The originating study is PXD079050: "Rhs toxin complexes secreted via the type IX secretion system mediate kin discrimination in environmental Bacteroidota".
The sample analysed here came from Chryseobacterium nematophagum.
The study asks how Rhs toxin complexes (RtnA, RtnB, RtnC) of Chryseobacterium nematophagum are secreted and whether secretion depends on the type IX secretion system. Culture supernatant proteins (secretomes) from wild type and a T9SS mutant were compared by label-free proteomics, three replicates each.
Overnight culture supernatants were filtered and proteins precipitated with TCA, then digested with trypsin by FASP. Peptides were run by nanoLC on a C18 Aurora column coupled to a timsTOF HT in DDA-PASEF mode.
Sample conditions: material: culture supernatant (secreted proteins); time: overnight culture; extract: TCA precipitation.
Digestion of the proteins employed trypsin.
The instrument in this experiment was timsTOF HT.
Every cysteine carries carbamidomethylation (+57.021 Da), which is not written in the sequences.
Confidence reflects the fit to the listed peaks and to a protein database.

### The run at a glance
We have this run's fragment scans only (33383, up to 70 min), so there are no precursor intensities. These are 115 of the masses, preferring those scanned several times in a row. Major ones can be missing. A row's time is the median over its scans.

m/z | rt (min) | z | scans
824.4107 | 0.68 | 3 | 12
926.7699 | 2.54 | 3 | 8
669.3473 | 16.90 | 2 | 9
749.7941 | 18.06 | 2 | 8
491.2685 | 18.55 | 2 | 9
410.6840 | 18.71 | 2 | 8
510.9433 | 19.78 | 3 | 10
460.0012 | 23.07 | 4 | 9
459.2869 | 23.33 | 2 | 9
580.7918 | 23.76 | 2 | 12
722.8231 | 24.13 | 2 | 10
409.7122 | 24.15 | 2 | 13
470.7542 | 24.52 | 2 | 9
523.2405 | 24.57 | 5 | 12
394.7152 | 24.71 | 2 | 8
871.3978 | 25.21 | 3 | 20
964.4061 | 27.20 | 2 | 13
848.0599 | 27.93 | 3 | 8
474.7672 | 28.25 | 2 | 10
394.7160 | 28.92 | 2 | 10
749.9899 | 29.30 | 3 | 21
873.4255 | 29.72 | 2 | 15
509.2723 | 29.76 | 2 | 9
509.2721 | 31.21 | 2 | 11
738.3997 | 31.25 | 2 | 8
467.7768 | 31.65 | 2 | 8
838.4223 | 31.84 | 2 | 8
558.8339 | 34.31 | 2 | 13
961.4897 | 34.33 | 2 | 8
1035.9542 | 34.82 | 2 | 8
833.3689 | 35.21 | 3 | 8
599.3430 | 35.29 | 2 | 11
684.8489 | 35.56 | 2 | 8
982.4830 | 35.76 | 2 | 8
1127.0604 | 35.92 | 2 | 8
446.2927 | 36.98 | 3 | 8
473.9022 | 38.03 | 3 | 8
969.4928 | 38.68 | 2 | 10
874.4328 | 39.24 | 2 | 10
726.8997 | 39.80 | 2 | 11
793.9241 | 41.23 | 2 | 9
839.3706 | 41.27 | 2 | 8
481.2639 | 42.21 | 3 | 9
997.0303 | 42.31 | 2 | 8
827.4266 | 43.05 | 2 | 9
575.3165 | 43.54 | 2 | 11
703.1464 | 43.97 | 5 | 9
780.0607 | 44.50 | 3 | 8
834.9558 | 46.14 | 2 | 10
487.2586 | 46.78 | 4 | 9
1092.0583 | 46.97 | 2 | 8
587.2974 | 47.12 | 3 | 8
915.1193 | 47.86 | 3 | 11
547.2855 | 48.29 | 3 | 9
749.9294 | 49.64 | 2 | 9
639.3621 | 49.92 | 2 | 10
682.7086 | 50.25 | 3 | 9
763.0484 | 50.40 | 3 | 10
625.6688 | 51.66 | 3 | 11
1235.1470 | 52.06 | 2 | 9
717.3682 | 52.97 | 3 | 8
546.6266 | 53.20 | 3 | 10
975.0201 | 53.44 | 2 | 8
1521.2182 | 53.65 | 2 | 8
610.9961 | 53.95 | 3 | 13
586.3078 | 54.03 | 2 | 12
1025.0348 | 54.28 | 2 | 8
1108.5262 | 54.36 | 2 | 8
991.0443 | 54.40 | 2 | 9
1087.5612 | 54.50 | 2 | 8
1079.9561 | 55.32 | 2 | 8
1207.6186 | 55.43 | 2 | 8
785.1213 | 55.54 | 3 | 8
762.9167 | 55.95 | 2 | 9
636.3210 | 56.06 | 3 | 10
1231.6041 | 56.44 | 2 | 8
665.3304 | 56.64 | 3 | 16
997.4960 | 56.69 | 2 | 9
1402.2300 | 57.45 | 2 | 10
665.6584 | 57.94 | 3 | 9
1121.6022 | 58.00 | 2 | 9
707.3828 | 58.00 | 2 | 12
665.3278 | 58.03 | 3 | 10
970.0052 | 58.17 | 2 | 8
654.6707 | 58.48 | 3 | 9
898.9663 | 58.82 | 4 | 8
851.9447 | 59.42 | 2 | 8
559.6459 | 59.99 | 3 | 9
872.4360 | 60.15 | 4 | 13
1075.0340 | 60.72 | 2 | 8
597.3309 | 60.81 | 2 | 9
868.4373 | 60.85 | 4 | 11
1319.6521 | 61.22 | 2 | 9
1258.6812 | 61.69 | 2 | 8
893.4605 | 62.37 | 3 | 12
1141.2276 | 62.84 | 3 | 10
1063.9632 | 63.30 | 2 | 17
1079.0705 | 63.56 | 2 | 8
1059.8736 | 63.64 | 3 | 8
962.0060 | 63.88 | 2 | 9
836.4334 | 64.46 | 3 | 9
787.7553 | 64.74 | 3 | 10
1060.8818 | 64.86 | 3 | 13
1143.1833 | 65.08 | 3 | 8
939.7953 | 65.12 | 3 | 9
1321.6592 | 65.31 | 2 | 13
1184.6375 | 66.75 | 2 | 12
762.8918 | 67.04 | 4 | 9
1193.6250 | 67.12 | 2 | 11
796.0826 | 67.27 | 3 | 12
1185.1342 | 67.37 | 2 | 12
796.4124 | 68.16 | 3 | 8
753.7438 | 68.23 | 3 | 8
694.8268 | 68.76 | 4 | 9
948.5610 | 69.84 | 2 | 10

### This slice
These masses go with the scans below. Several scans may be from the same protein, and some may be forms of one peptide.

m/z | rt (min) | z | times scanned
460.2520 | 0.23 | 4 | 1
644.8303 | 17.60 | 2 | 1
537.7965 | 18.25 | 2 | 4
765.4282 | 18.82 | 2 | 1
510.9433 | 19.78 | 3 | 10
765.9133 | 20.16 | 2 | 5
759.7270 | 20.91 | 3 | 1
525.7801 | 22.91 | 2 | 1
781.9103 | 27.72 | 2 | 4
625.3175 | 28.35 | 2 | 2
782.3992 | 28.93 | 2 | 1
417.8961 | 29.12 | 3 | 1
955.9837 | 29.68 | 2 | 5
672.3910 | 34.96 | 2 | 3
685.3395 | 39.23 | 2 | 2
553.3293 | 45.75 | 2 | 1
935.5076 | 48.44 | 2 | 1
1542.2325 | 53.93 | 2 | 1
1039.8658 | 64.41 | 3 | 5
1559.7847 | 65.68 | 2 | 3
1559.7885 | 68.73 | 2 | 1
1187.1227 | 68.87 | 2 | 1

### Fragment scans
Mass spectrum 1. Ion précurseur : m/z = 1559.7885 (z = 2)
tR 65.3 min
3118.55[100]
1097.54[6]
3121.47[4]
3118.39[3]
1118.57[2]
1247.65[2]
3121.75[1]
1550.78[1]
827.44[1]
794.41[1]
Call: AGFYGGVFANIPVASSFSVQPEVLYN(+0.98)GAGAK (very low) / AGFYGGVFANIPVASSFSVQPEVLYNGAGAK at M+1 (very low)
Fragment assignments (top candidate): 794.41 = y8; 1097.54 = b11; 1247.65 = y12; 1550.78 = precursor-H2O++; 3118.55 = precursor

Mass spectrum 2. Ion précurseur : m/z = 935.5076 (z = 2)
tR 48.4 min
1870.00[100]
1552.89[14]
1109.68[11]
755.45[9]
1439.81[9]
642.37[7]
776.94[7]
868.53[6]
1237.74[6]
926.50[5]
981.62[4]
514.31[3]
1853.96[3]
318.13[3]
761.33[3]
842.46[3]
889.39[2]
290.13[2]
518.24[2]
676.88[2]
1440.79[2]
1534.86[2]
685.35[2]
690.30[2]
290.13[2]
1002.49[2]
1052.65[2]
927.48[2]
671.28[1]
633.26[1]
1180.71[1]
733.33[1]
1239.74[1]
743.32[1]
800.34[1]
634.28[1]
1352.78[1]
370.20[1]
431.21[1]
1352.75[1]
Call: WMLSDGAGALLLQNKPR (very high)
Fragment assignments: 290.13 = a2; 318.13 = b2; 431.21 = b3; 514.31 = y4; 518.24 = b4; 633.26 = b5; 642.37 = y5; 676.88 = y13++; 690.30 = b6; 733.33 = a7; 743.32 = b7-H2O; 755.45 = y6; 761.33 = b7; 776.94 = y15++; 800.34 = b8-H2O; 842.46 = y16++; 868.53 = y7; 889.39 = b9; 926.50 = precursor-H2O++; 981.62 = y8; 1002.49 = b10; 1052.65 = y9; 1109.68 = y10; 1180.71 = y11; 1237.74 = y12; 1352.75 = y13; 1439.81 = y14; 1534.86 = y15-H2O; 1552.89 = y15; 1870.00 = precursor

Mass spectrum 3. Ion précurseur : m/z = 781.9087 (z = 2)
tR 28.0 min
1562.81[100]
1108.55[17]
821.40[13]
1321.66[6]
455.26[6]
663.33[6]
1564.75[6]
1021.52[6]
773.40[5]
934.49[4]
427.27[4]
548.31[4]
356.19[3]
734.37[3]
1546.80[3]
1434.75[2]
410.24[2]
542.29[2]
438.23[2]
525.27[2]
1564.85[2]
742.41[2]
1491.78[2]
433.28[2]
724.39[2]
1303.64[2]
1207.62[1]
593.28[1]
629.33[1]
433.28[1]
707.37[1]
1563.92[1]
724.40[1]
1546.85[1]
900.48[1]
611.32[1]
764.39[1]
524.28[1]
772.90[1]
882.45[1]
Call: AGLNVSSISADDTKGK (very high)
Fragment assignments: 356.19 = b4; 427.27 = a5; 433.28 = y4; 438.23 = b5-NH3; 455.26 = b5; 524.28 = b6-H2O; 525.27 = b6-NH3; 542.29 = b6; 548.31 = y5; 611.32 = b7-H2O; 629.33 = b7; 663.33 = y6; 724.40 = b8-H2O; 734.37 = y7; 742.41 = b8; 772.90 = precursor-H2O++; 773.40 = precursor-NH3++; 821.40 = y8; 900.48 = b10; 934.49 = y9; 1021.52 = y10; 1108.55 = y11; 1207.62 = y12; 1303.64 = y13-H2O; 1321.66 = y13; 1434.75 = y14; 1491.78 = y15; 1562.81 = precursor

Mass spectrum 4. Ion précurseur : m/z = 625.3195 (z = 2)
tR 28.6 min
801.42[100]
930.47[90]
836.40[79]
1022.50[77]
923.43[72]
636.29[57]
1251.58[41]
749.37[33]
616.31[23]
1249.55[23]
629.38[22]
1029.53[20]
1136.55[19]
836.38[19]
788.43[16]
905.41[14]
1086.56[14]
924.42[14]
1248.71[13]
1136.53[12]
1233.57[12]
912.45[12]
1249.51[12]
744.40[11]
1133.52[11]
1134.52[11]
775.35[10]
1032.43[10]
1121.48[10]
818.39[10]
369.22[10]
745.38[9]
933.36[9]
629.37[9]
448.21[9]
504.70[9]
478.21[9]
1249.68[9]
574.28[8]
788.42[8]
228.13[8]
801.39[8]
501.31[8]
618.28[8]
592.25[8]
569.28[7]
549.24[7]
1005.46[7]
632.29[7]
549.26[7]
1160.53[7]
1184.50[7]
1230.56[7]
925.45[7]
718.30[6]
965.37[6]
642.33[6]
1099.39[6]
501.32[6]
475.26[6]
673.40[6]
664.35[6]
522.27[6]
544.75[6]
Call: LNVSSISADDTK (very high)
Fragment assignments: 228.13 = b2; 478.21 = y4; 549.26 = y5; 616.31 = precursor-H2O++; 618.28 = y6-H2O; 636.29 = y6; 749.37 = y7; 818.39 = y8-H2O; 836.40 = y8; 905.41 = y9-H2O; 923.43 = y9; 1022.50 = y10; 1136.53 = y11

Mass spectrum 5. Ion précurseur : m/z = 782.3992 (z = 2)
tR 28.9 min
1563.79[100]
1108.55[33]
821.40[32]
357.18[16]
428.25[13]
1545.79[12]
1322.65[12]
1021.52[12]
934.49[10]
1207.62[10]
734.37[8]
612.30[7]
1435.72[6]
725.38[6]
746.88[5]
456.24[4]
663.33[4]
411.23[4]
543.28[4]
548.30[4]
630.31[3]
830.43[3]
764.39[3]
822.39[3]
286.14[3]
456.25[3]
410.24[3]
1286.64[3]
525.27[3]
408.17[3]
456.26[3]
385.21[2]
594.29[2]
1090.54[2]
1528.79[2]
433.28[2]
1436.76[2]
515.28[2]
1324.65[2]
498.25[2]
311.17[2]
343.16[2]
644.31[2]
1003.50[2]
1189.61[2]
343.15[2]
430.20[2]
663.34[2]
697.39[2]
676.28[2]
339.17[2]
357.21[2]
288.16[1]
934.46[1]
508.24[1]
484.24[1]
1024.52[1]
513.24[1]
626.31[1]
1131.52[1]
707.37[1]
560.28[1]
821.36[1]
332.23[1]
Compared with scan 3, this peptide measures about 0.98 Da heavier. Shared peaks include that scan's y5, y6, y7, y8, y9, y10, y11 and y12. Moved by the same mass: scan 3's b4 to 357.18, b5 to 456.24, b6 to 543.28, b7 to 630.31, y13 to 1322.65.
Call: AGLN(+0.98)VSSISADDTKGK (very high)
Fragment assignments: 286.14 = int GLN(+0.98); 288.16 = int SSI; 332.23 = y3; 339.17 = b4-H2O; 357.18 = b4; 385.21 = int GLN(+0.98)V; 428.25 = a5; 433.28 = y4; 456.24 = b5; 515.28 = a6; 525.27 = b6-H2O; 543.28 = b6; 548.30 = y5; 612.30 = b7-H2O; 630.31 = b7; 663.33 = y6; 725.38 = b8-H2O; 734.37 = y7; 746.88 = y15++; 821.40 = y8; 830.43 = b9; 934.49 = y9; 1003.50 = y10-H2O; 1021.52 = y10; 1090.54 = y11-H2O; 1108.55 = y11; 1131.52 = b12; 1189.61 = y12-H2O; 1207.62 = y12; 1322.65 = y13; 1435.72 = y14; 1563.79 = precursor

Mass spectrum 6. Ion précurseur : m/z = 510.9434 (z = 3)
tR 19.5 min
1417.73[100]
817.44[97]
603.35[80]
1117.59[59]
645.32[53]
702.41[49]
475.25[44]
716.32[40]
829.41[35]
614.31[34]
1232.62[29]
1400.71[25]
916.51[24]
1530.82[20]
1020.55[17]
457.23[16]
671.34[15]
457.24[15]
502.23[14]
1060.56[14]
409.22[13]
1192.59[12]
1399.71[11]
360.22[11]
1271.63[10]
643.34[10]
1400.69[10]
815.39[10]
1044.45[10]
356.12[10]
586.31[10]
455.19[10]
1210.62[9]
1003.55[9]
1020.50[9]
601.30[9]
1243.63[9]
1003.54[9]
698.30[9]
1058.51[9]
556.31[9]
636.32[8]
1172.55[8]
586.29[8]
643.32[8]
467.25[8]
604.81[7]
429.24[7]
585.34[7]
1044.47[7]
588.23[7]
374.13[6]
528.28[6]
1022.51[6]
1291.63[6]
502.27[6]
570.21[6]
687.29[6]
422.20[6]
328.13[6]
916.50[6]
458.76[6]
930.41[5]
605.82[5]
Call: LKGN(+0.98)GGSVDVKDNVK (high)
Fragment assignments: 360.22 = y3; 409.22 = y7++; 457.24 = y4-H2O; 458.76 = y8++; 475.25 = y4; 502.27 = y9++; 528.28 = b6; 585.34 = y5-H2O; 586.31 = y5-NH3; 603.35 = y5; 636.32 = y13-H2O++; 643.32 = b13++; 645.32 = y13++; 702.41 = y6; 817.44 = y7; 829.41 = b9; 916.51 = y8; 1003.54 = y9; 1060.56 = y10; 1117.59 = y11; 1232.62 = y12; 1271.63 = y13-H2O; 1399.71 = y14-H2O; 1400.71 = y14-NH3; 1417.73 = y14; 1530.82 = precursor

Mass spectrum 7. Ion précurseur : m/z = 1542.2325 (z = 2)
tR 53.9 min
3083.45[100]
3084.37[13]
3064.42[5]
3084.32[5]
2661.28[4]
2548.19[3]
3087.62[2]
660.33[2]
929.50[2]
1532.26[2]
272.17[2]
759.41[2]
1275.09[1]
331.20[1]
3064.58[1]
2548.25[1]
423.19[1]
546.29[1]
Call: ASTYLPNEPISNDEMESYLGLVNNTPSK (high)
Fragment assignments: 331.20 = y3; 423.19 = b4; 546.29 = y5; 660.33 = y6; 759.41 = y7; 929.50 = y9; 2548.19 = y23; 2661.28 = y24; 3083.45 = precursor

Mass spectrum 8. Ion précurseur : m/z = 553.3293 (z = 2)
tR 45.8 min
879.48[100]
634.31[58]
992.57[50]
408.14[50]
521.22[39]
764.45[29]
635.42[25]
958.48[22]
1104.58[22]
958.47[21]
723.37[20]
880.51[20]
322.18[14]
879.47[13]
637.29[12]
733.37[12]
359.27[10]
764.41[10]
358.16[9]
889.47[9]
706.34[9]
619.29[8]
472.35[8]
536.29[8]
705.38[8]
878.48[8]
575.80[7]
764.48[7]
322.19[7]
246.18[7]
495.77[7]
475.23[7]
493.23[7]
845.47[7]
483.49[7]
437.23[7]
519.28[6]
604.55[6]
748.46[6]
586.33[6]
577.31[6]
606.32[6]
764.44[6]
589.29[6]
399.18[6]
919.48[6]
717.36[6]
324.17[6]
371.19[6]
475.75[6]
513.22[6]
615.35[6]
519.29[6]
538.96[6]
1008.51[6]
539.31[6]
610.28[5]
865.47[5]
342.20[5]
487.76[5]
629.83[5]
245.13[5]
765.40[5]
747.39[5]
Call: LLDEYILVK (very high)
Fragment assignments: 246.18 = y2; 342.20 = b3; 359.27 = y3; 408.14 = int DEY; 472.35 = y4; 519.28 = int EYIL; 521.22 = int LDEY; 634.31 = b5; 635.42 = y5; 747.39 = b6; 764.45 = y6; 879.48 = y7; 992.57 = y8

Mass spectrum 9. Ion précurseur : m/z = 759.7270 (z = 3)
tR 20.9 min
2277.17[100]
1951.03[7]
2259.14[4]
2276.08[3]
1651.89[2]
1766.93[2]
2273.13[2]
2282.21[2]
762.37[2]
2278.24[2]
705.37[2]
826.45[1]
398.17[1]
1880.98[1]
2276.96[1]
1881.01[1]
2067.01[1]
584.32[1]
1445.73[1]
Call: YYALDKNNKPTHSNAQITAK (high)
Fragment assignments: 398.17 = b3; 584.32 = y11++; 705.37 = y13++; 826.45 = y15++; 1445.73 = b12; 1651.89 = y15; 1766.93 = y16; 1951.03 = y18; 2277.17 = precursor

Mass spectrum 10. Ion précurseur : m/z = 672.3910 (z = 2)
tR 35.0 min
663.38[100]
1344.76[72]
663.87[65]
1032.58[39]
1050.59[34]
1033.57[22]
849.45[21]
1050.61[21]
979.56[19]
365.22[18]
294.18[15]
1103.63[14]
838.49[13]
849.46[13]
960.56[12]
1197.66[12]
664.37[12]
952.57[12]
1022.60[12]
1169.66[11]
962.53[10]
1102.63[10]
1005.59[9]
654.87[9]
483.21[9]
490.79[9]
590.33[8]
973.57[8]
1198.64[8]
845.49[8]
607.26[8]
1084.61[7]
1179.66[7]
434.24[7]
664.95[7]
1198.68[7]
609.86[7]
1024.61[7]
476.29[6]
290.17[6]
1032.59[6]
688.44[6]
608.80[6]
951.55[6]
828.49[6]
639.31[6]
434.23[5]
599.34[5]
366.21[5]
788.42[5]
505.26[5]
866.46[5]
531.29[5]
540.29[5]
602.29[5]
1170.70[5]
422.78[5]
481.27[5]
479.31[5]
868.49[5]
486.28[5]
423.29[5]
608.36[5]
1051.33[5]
Call: QLEERPIIAFK (very high)
Fragment assignments: 294.18 = y2; 365.22 = y3; 481.27 = b8-H2O++; 483.21 = b4-NH3; 590.33 = b10-H2O++; 599.34 = b10++; 608.36 = y10++; 639.31 = b5-NH3; 663.38 = precursor-H2O++; 663.87 = precursor-NH3++; 688.44 = y6; 849.45 = b7-NH3; 962.53 = b8-NH3; 979.56 = b8; 1022.60 = a9; 1032.58 = b9-H2O; 1033.57 = b9-NH3; 1050.59 = b9; 1084.61 = y9-H2O; 1102.63 = y9; 1169.66 = a10; 1179.66 = b10-H2O; 1197.66 = b10; 1198.68 = y10-NH3

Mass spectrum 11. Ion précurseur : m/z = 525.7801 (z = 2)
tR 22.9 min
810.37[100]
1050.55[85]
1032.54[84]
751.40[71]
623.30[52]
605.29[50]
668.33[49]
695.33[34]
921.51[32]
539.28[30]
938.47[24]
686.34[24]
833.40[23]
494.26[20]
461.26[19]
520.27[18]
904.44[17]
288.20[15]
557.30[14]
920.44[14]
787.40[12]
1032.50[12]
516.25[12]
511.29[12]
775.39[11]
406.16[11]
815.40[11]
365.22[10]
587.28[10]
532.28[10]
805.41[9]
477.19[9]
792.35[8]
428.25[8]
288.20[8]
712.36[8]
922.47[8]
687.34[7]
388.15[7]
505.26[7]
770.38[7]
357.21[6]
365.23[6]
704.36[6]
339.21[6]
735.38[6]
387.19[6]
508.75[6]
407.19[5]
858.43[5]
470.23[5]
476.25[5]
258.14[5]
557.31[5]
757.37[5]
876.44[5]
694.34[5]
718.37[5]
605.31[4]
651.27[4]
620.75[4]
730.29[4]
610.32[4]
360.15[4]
Call: EGLKEEFAK (very high)
Fragment assignments: 258.14 = int KE; 365.22 = y3; 387.19 = int KEE; 388.15 = int EEF-H2O; 406.16 = int EEF; 428.25 = b4; 461.26 = y8++; 476.25 = y4-H2O; 494.26 = y4; 539.28 = b5-H2O; 557.30 = b5; 605.29 = y5-H2O; 623.30 = y5; 668.33 = b6-H2O; 686.34 = b6; 751.40 = y6; 805.41 = a7; 815.40 = b7-H2O; 833.40 = b7; 876.44 = a8; 904.44 = b8; 921.51 = y8; 1050.55 = precursor

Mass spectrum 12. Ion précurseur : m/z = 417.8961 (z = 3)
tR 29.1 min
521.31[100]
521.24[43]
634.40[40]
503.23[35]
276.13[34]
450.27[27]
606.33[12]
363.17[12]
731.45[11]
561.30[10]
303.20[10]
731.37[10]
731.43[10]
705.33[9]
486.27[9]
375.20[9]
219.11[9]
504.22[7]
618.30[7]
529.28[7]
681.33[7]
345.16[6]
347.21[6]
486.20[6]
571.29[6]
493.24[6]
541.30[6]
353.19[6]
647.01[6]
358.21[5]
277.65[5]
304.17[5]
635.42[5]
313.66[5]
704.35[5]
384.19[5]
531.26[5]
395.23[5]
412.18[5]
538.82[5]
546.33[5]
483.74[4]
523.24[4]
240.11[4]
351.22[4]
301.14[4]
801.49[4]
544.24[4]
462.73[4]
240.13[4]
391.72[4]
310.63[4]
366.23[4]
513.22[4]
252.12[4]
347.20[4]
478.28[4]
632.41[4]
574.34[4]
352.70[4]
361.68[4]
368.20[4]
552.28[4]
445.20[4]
Call: M(+15.99)KSASPIAFGVK (very high)
Fragment assignments: 219.11 = int AF; 252.12 = b5-H2O++; 276.13 = int AFG; 301.14 = b6-NH3++; 303.20 = y3; 304.17 = int FGV; 345.16 = b3-H2O; 363.17 = b3; 366.23 = y7++; 375.20 = int AFGV; 450.27 = y4; 486.27 = int PIAFG; 493.24 = a5; 503.23 = b5-H2O; 504.22 = b5-NH3; 521.24 = b5; 521.31 = y5; 634.40 = y6; 731.37 = b7; 731.45 = y7

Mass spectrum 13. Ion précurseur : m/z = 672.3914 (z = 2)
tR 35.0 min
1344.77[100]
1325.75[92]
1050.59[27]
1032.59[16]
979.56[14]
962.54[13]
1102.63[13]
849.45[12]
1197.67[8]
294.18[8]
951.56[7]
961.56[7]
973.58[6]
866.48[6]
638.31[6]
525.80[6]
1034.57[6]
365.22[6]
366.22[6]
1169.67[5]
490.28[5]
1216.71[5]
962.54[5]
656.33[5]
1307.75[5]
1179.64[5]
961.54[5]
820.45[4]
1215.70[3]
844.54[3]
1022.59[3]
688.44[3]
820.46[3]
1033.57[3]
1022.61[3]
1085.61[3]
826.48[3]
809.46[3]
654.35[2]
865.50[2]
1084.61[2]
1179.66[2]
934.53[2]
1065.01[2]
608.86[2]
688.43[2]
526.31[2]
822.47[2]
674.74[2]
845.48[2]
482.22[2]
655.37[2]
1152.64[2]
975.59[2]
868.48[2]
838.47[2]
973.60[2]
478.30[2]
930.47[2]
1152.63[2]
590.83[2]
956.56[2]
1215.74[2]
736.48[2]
The same precursor as scan 10 and at about the same time. Shared peaks include that scan's b8, b9, b10, y2, y3, y6 and y9.
Call: QLEERPIIAFK (very high)
Fragment assignments: 294.18 = y2; 365.22 = y3; 478.30 = y4; 482.22 = b4-H2O; 490.28 = b8++; 525.80 = b9++; 590.83 = b10-NH3++; 656.33 = b5; 688.44 = y6; 844.54 = y7; 849.45 = b7-NH3; 866.48 = b7; 951.56 = a8; 956.56 = y8-NH3; 961.54 = b8-H2O; 962.54 = b8-NH3; 962.54 = b8-H2O 13C; 973.58 = y8; 979.56 = b8; 1022.61 = a9; 1032.59 = b9-H2O; 1033.57 = b9-NH3; 1050.59 = b9; 1084.61 = y9-H2O; 1085.61 = y9-NH3; 1102.63 = y9; 1169.67 = a10; 1179.66 = b10-H2O; 1197.67 = b10; 1215.70 = y10

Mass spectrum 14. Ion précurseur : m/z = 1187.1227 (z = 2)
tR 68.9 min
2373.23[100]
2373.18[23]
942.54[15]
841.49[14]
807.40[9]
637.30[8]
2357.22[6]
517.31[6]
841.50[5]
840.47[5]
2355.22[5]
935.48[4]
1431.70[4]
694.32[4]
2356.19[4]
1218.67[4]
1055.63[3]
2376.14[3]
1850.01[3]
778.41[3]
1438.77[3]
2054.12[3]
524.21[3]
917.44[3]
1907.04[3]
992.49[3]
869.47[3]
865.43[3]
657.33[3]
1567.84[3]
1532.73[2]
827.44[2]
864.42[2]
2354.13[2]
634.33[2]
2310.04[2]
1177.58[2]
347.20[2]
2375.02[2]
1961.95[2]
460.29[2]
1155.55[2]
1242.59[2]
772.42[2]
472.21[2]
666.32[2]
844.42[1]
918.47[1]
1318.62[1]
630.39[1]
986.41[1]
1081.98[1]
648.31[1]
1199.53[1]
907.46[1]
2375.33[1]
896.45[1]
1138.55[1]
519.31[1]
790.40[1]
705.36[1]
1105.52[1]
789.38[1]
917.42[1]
Call: GFDFGIGLGAGYYITPNIGLTAR (very high)
Fragment assignments: 347.20 = y3; 460.29 = y4; 517.31 = y5; 524.21 = b5; 630.39 = y6; 637.30 = b6; 694.32 = b7; 789.38 = b8-H2O; 807.40 = b8; 840.47 = y16++; 841.49 = y8; 864.42 = b9; 907.46 = a10; 917.44 = b10-H2O; 935.48 = b10; 942.54 = y9; 992.49 = b11; 1055.63 = y10; 1155.55 = b12; 1218.67 = y11; 1318.62 = b13; 1431.70 = b14; 1438.77 = y13; 1532.73 = b15; 1850.01 = y18; 1907.04 = y19; 2054.12 = y20; 2373.23 = precursor

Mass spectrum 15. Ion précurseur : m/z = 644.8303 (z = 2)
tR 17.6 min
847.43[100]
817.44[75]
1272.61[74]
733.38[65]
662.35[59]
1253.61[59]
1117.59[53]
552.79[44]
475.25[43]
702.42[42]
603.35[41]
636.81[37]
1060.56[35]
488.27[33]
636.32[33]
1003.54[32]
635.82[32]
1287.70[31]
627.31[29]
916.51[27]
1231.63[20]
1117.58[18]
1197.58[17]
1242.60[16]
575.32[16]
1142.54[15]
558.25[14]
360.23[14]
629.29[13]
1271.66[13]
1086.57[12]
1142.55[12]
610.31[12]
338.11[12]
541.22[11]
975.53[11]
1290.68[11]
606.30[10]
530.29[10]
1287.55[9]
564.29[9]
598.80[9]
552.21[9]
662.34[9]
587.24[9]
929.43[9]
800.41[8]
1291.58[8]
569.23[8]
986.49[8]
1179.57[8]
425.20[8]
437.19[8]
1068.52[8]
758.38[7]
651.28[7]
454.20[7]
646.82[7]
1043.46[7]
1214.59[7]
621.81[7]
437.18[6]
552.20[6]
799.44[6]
Compared with scan 6, the neutral mass is about 242.16 Da lighter. Recurring here: that scan's y4, y5, y6, y7, y8, y9, y10 and y11. Shifted by that mass: that scan's b9 to 587.24 (b7 here).
Call: GNGGSVDVKDNVK (very high)
Fragment assignments: 360.23 = y3; 454.20 = b6-H2O; 475.25 = y4; 569.23 = b7-H2O; 587.24 = b7; 603.35 = y5; 635.82 = precursor-H2O++; 636.32 = precursor-NH3++; 702.42 = y6; 799.44 = y7-H2O; 800.41 = y7-NH3; 817.44 = y7; 916.51 = y8; 929.43 = b10; 1003.54 = y9; 1060.56 = y10; 1117.59 = y11; 1142.54 = b12; 1231.63 = y12
Probable second peptide in the scan: ADEKNASSIAER [z=2] - 558.25 = b5; 575.32 = y5; 629.29 = b6; 662.35 = y6; 733.38 = y7; 847.43 = y8

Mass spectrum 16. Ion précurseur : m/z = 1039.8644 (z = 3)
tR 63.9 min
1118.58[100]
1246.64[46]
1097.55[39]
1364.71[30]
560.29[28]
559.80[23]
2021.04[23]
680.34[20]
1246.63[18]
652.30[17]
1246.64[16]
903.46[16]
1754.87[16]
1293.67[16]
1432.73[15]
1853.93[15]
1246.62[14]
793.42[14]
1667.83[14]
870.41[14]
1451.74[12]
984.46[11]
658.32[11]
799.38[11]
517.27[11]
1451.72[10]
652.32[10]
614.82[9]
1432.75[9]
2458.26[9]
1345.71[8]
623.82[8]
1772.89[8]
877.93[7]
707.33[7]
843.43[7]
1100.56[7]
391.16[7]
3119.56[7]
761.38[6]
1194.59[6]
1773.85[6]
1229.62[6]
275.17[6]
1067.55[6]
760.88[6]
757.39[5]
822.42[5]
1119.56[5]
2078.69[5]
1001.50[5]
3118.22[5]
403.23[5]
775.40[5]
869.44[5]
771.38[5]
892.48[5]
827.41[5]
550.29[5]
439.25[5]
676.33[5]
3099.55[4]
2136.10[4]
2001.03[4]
Call: AGFYGGVFANIPVASSFSVQPEVLYNGAGAK (very high)
Fragment assignments: 275.17 = y3; 403.23 = y5; 517.27 = y6; 559.80 = y11++; 560.29 = y11++ 13C; 614.82 = y12-H2O++; 623.82 = y12++; 652.30 = b7; 680.34 = y7; 793.42 = y8; 799.38 = b8; 870.41 = b9; 892.48 = y9; 984.46 = b10; 1067.55 = y21++; 1097.55 = b11; 1100.56 = y11-H2O; 1118.58 = y11; 1194.59 = b12; 1229.62 = y12-NH3; 1246.64 = y12; 1293.67 = b13; 1345.71 = y13; 1364.71 = b14; 1432.75 = y14; 1451.74 = b15; 1667.83 = b17-H2O; 1754.87 = b18-H2O; 1772.89 = b18; 1853.93 = b19-H2O; 2021.04 = y20

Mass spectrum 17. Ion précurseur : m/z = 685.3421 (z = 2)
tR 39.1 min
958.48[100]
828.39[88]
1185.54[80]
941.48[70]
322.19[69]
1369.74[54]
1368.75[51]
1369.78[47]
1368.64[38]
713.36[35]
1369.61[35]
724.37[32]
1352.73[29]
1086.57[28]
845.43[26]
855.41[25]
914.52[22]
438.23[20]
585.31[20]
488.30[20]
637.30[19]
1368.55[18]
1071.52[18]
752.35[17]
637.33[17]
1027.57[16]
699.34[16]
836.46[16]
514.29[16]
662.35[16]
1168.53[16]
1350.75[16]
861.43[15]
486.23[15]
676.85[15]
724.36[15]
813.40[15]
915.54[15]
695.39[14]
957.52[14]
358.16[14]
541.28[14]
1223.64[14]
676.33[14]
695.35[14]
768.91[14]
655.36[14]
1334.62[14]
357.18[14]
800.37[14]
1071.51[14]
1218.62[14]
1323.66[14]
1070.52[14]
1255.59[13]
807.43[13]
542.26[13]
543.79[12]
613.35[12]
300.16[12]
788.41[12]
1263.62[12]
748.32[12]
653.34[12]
Call: AVEGLFDQNFTK at M+1 (low)
Fragment assignments: 300.16 = b3; 357.18 = b4; 637.33 = y5; 676.33 = precursor-NH3++; 752.35 = y6

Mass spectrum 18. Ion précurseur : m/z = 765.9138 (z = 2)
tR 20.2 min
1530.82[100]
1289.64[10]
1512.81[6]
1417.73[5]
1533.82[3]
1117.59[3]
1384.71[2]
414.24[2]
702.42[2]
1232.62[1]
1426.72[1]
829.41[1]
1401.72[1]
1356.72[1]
Same neutral mass as scan 6, at another charge. The peaks in common include scan 6's b9, y6, y11, y12 and y14.
Call: LKGN(+0.98)GGSVDVKDNVK (high)
Fragment assignments: 414.24 = b4; 702.42 = y6; 829.41 = b9; 1117.59 = y11; 1232.62 = y12; 1289.64 = y13; 1356.72 = a14; 1384.71 = b14; 1417.73 = y14; 1530.82 = precursor

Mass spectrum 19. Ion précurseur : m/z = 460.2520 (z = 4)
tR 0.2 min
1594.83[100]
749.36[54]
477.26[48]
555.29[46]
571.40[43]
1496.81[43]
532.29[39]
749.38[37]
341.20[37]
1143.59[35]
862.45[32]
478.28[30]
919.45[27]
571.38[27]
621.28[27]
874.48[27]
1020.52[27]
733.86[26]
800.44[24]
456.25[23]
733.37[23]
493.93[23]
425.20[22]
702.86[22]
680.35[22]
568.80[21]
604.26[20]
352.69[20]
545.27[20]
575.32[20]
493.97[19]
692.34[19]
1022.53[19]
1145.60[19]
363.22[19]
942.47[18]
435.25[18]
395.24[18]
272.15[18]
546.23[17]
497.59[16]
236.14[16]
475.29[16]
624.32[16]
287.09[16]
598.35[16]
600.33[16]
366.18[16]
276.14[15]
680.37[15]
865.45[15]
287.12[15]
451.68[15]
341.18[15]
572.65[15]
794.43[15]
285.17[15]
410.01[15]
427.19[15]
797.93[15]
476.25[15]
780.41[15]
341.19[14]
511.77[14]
Call: no confident match
Part of the spectrum fits: NKPHLNIGTIGHVDHGK [z=4] - 341.19 = y3; 477.26 = b4; 555.29 = y5; 862.45 = y8; 1020.52 = y10

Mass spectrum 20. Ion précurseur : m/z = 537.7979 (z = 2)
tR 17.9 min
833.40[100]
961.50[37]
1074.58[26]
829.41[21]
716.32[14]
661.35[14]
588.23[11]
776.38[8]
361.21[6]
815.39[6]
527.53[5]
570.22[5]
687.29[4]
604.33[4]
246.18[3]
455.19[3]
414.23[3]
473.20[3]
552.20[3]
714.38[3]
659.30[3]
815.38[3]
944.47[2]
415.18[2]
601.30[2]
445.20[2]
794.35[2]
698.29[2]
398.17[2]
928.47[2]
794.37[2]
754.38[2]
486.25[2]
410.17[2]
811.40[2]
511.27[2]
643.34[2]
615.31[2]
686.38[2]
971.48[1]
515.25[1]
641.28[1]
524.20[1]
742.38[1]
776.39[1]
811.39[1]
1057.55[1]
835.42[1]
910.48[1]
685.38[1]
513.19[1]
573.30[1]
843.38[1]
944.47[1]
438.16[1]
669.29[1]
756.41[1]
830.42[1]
Against scan 6, this peptide measures about 456.23 Da lighter. Shared peaks include scan 6's b9. Shifted by that mass: scan 6's y6 to 246.18 (y2 here), y7 to 361.21 (y3 here), y10 to 604.33 (y6 here), y11 to 661.35 (y7 here), y12 to 776.38 (y8 here).
Call: LKGN(+0.98)GGSVDVK (very high)
Fragment assignments: 246.18 = y2; 361.21 = y3; 414.23 = b4; 604.33 = y6; 615.31 = b7; 643.34 = y7-H2O; 661.35 = y7; 686.38 = a8; 714.38 = b8; 776.38 = y8; 811.39 = b9-H2O; 815.39 = y9-H2O; 829.41 = b9; 833.40 = y9; 928.47 = b10; 944.47 = y10-NH3; 961.50 = y10; 1074.58 = precursor

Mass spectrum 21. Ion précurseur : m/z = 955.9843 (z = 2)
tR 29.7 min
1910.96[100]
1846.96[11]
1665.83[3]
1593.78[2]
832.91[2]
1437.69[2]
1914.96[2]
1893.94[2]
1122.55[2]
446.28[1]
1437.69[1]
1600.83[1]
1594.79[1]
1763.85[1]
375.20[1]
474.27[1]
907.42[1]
Call: FVAGVTDVSKEM(+15.99)GGIQEK (high)
Fragment assignments: 375.20 = b4; 446.28 = a5; 474.27 = b5; 832.91 = y16++; 907.42 = y8; 1122.55 = y10; 1437.69 = y13; 1593.78 = y15; 1594.79 = y15 13C; 1910.96 = precursor

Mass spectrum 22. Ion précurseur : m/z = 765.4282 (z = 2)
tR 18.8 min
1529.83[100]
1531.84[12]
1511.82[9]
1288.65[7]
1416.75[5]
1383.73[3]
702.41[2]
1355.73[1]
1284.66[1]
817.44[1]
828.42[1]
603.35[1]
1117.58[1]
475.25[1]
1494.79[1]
Compared with scan 6, the neutral mass is about 0.97 Da lighter. The peaks in common include that scan's y4, y5, y6, y7 and y11. Moved by the same mass: that scan's y14 to 1416.75.
Call: LKGNGGSVDVKDNVK (high)
Fragment assignments: 475.25 = y4; 603.35 = y5; 702.41 = y6; 817.44 = y7; 828.42 = b9; 1117.58 = y11; 1284.66 = b13; 1288.65 = y13; 1355.73 = a14; 1383.73 = b14; 1416.75 = y14; 1529.83 = precursor

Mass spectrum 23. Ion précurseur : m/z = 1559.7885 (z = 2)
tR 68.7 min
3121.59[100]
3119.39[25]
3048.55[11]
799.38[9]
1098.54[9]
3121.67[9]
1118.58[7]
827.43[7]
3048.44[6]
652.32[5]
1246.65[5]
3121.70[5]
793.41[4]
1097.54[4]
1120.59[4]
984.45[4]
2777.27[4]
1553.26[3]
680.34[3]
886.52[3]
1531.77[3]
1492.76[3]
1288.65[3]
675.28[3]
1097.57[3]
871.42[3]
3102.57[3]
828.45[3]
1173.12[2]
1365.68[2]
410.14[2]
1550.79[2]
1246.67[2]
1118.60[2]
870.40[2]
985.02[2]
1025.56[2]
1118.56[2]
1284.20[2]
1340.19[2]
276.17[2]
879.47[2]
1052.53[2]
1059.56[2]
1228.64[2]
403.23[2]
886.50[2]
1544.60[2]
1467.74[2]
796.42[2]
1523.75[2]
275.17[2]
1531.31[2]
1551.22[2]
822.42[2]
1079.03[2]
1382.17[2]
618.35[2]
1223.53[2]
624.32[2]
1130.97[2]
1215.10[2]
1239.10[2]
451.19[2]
Call: AGFYGGVFANIPVASSFSVQPEVLYNGAGAK at M+1 (low) / AGFYGGVFAN(+0.98)IPVASSFSVQPEVLYNGAGAK (very low)
A deamidated peptide is hard to tell from a heavier isotope of the unmodified one.
Fragment assignments (top candidate): 275.17 = y3; 403.23 = y5; 624.32 = a7; 652.32 = b7; 680.34 = y7; 793.41 = y8; 799.38 = b8; 870.40 = b9; 984.45 = b10; 1097.54 = b11; 1098.54 = b11 13C; 1118.58 = y11; 1228.64 = y12-H2O; 1246.65 = y12; 1340.19 = y27++; 1523.75 = y30++; 1550.79 = precursor-NH3++

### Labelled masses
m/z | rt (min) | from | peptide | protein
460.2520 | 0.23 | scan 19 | no label | -
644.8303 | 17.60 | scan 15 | GNGGSVDVKDNVK | PorT family protein (A0A3M7LBI4)
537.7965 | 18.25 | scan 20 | LKGN(+0.98)GGSVDVK | PorT family protein (A0A3M7LBI4)
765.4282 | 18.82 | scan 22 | LKGNGGSVDVKDNVK | PorT family protein (A0A3M7LBI4)
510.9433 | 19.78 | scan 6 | LKGN(+0.98)GGSVDVKDNVK | PorT family protein (A0A3M7LBI4)
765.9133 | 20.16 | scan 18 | LKGN(+0.98)GGSVDVKDNVK | PorT family protein (A0A3M7LBI4)
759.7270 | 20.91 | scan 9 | YYALDKNNKPTHSNAQITAK | StlD/DarB family beta-ketosynthase (A0A3M7LCP8)
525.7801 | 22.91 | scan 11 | EGLKEEFAK | StlD/DarB family beta-ketosynthase (A0A3M7LCP8)
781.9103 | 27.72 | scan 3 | AGLNVSSISADDTKGK | PorT family protein (A0A3M7LBI4)
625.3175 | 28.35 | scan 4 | LNVSSISADDTK | PorT family protein (A0A3M7LBI4)
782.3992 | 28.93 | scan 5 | AGLN(+0.98)VSSISADDTKGK | PorT family protein (A0A3M7LBI4)
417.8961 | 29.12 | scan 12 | M(+15.99)KSASPIAFGVK | PorT family protein (A0A3M7LBI4)
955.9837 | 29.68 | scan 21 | FVAGVTDVSKEM(+15.99)GGIQEK | PorT family protein (A0A3M7LBI4)
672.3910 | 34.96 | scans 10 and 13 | QLEERPIIAFK | StlD/DarB family beta-ketosynthase (A0A3M7LCP8)
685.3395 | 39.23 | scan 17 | AVEGLFDQNFTK at M+1 (only a guess) | StlD/DarB family beta-ketosynthase (A0A3M7LCP8), if the peptide is right
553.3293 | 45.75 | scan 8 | LLDEYILVK | StlD/DarB family beta-ketosynthase (A0A3M7LCP8)
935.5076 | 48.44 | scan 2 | WMLSDGAGALLLQNKPR | StlD/DarB family beta-ketosynthase (A0A3M7LCP8)
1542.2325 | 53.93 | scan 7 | ASTYLPNEPISNDEMESYLGLVNNTPSK | StlD/DarB family beta-ketosynthase (A0A3M7LCP8)
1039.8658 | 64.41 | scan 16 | AGFYGGVFANIPVASSFSVQPEVLYNGAGAK | PorT family protein (A0A3M7LBI4)
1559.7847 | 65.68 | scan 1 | AGFYGGVFANIPVASSFSVQPEVLYN(+0.98)GAGAK (only a guess) | PorT family protein (A0A3M7LBI4), if the peptide is right
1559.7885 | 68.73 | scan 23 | AGFYGGVFANIPVASSFSVQPEVLYNGAGAK at M+1 (uncertain) | PorT family protein (A0A3M7LBI4), if the peptide is right
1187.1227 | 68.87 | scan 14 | GFDFGIGLGAGYYITPNIGLTAR | PorT family protein (A0A3M7LBI4)

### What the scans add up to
- Scans 2, 7, 8, 9, 10, 11 and 13: 6 peptides of StlD/DarB family beta-ketosynthase (D1632_00690, A0A3M7LCP8). These scans cover residues 9-36, 51-70, 173-183, 189-205, 266-274 and 307-315 of its 379 residues. Scan 17 may belong here too.
- Scans 3, 4, 5, 6, 12, 14, 15, 16, 18, 20, 21 and 22: 9 peptides of PorT family protein (D1632_11095, A0A3M7LBI4). These scans cover residues 26-84 and 128-183 of its 198 residues. Scans 1 and 23 may belong here too.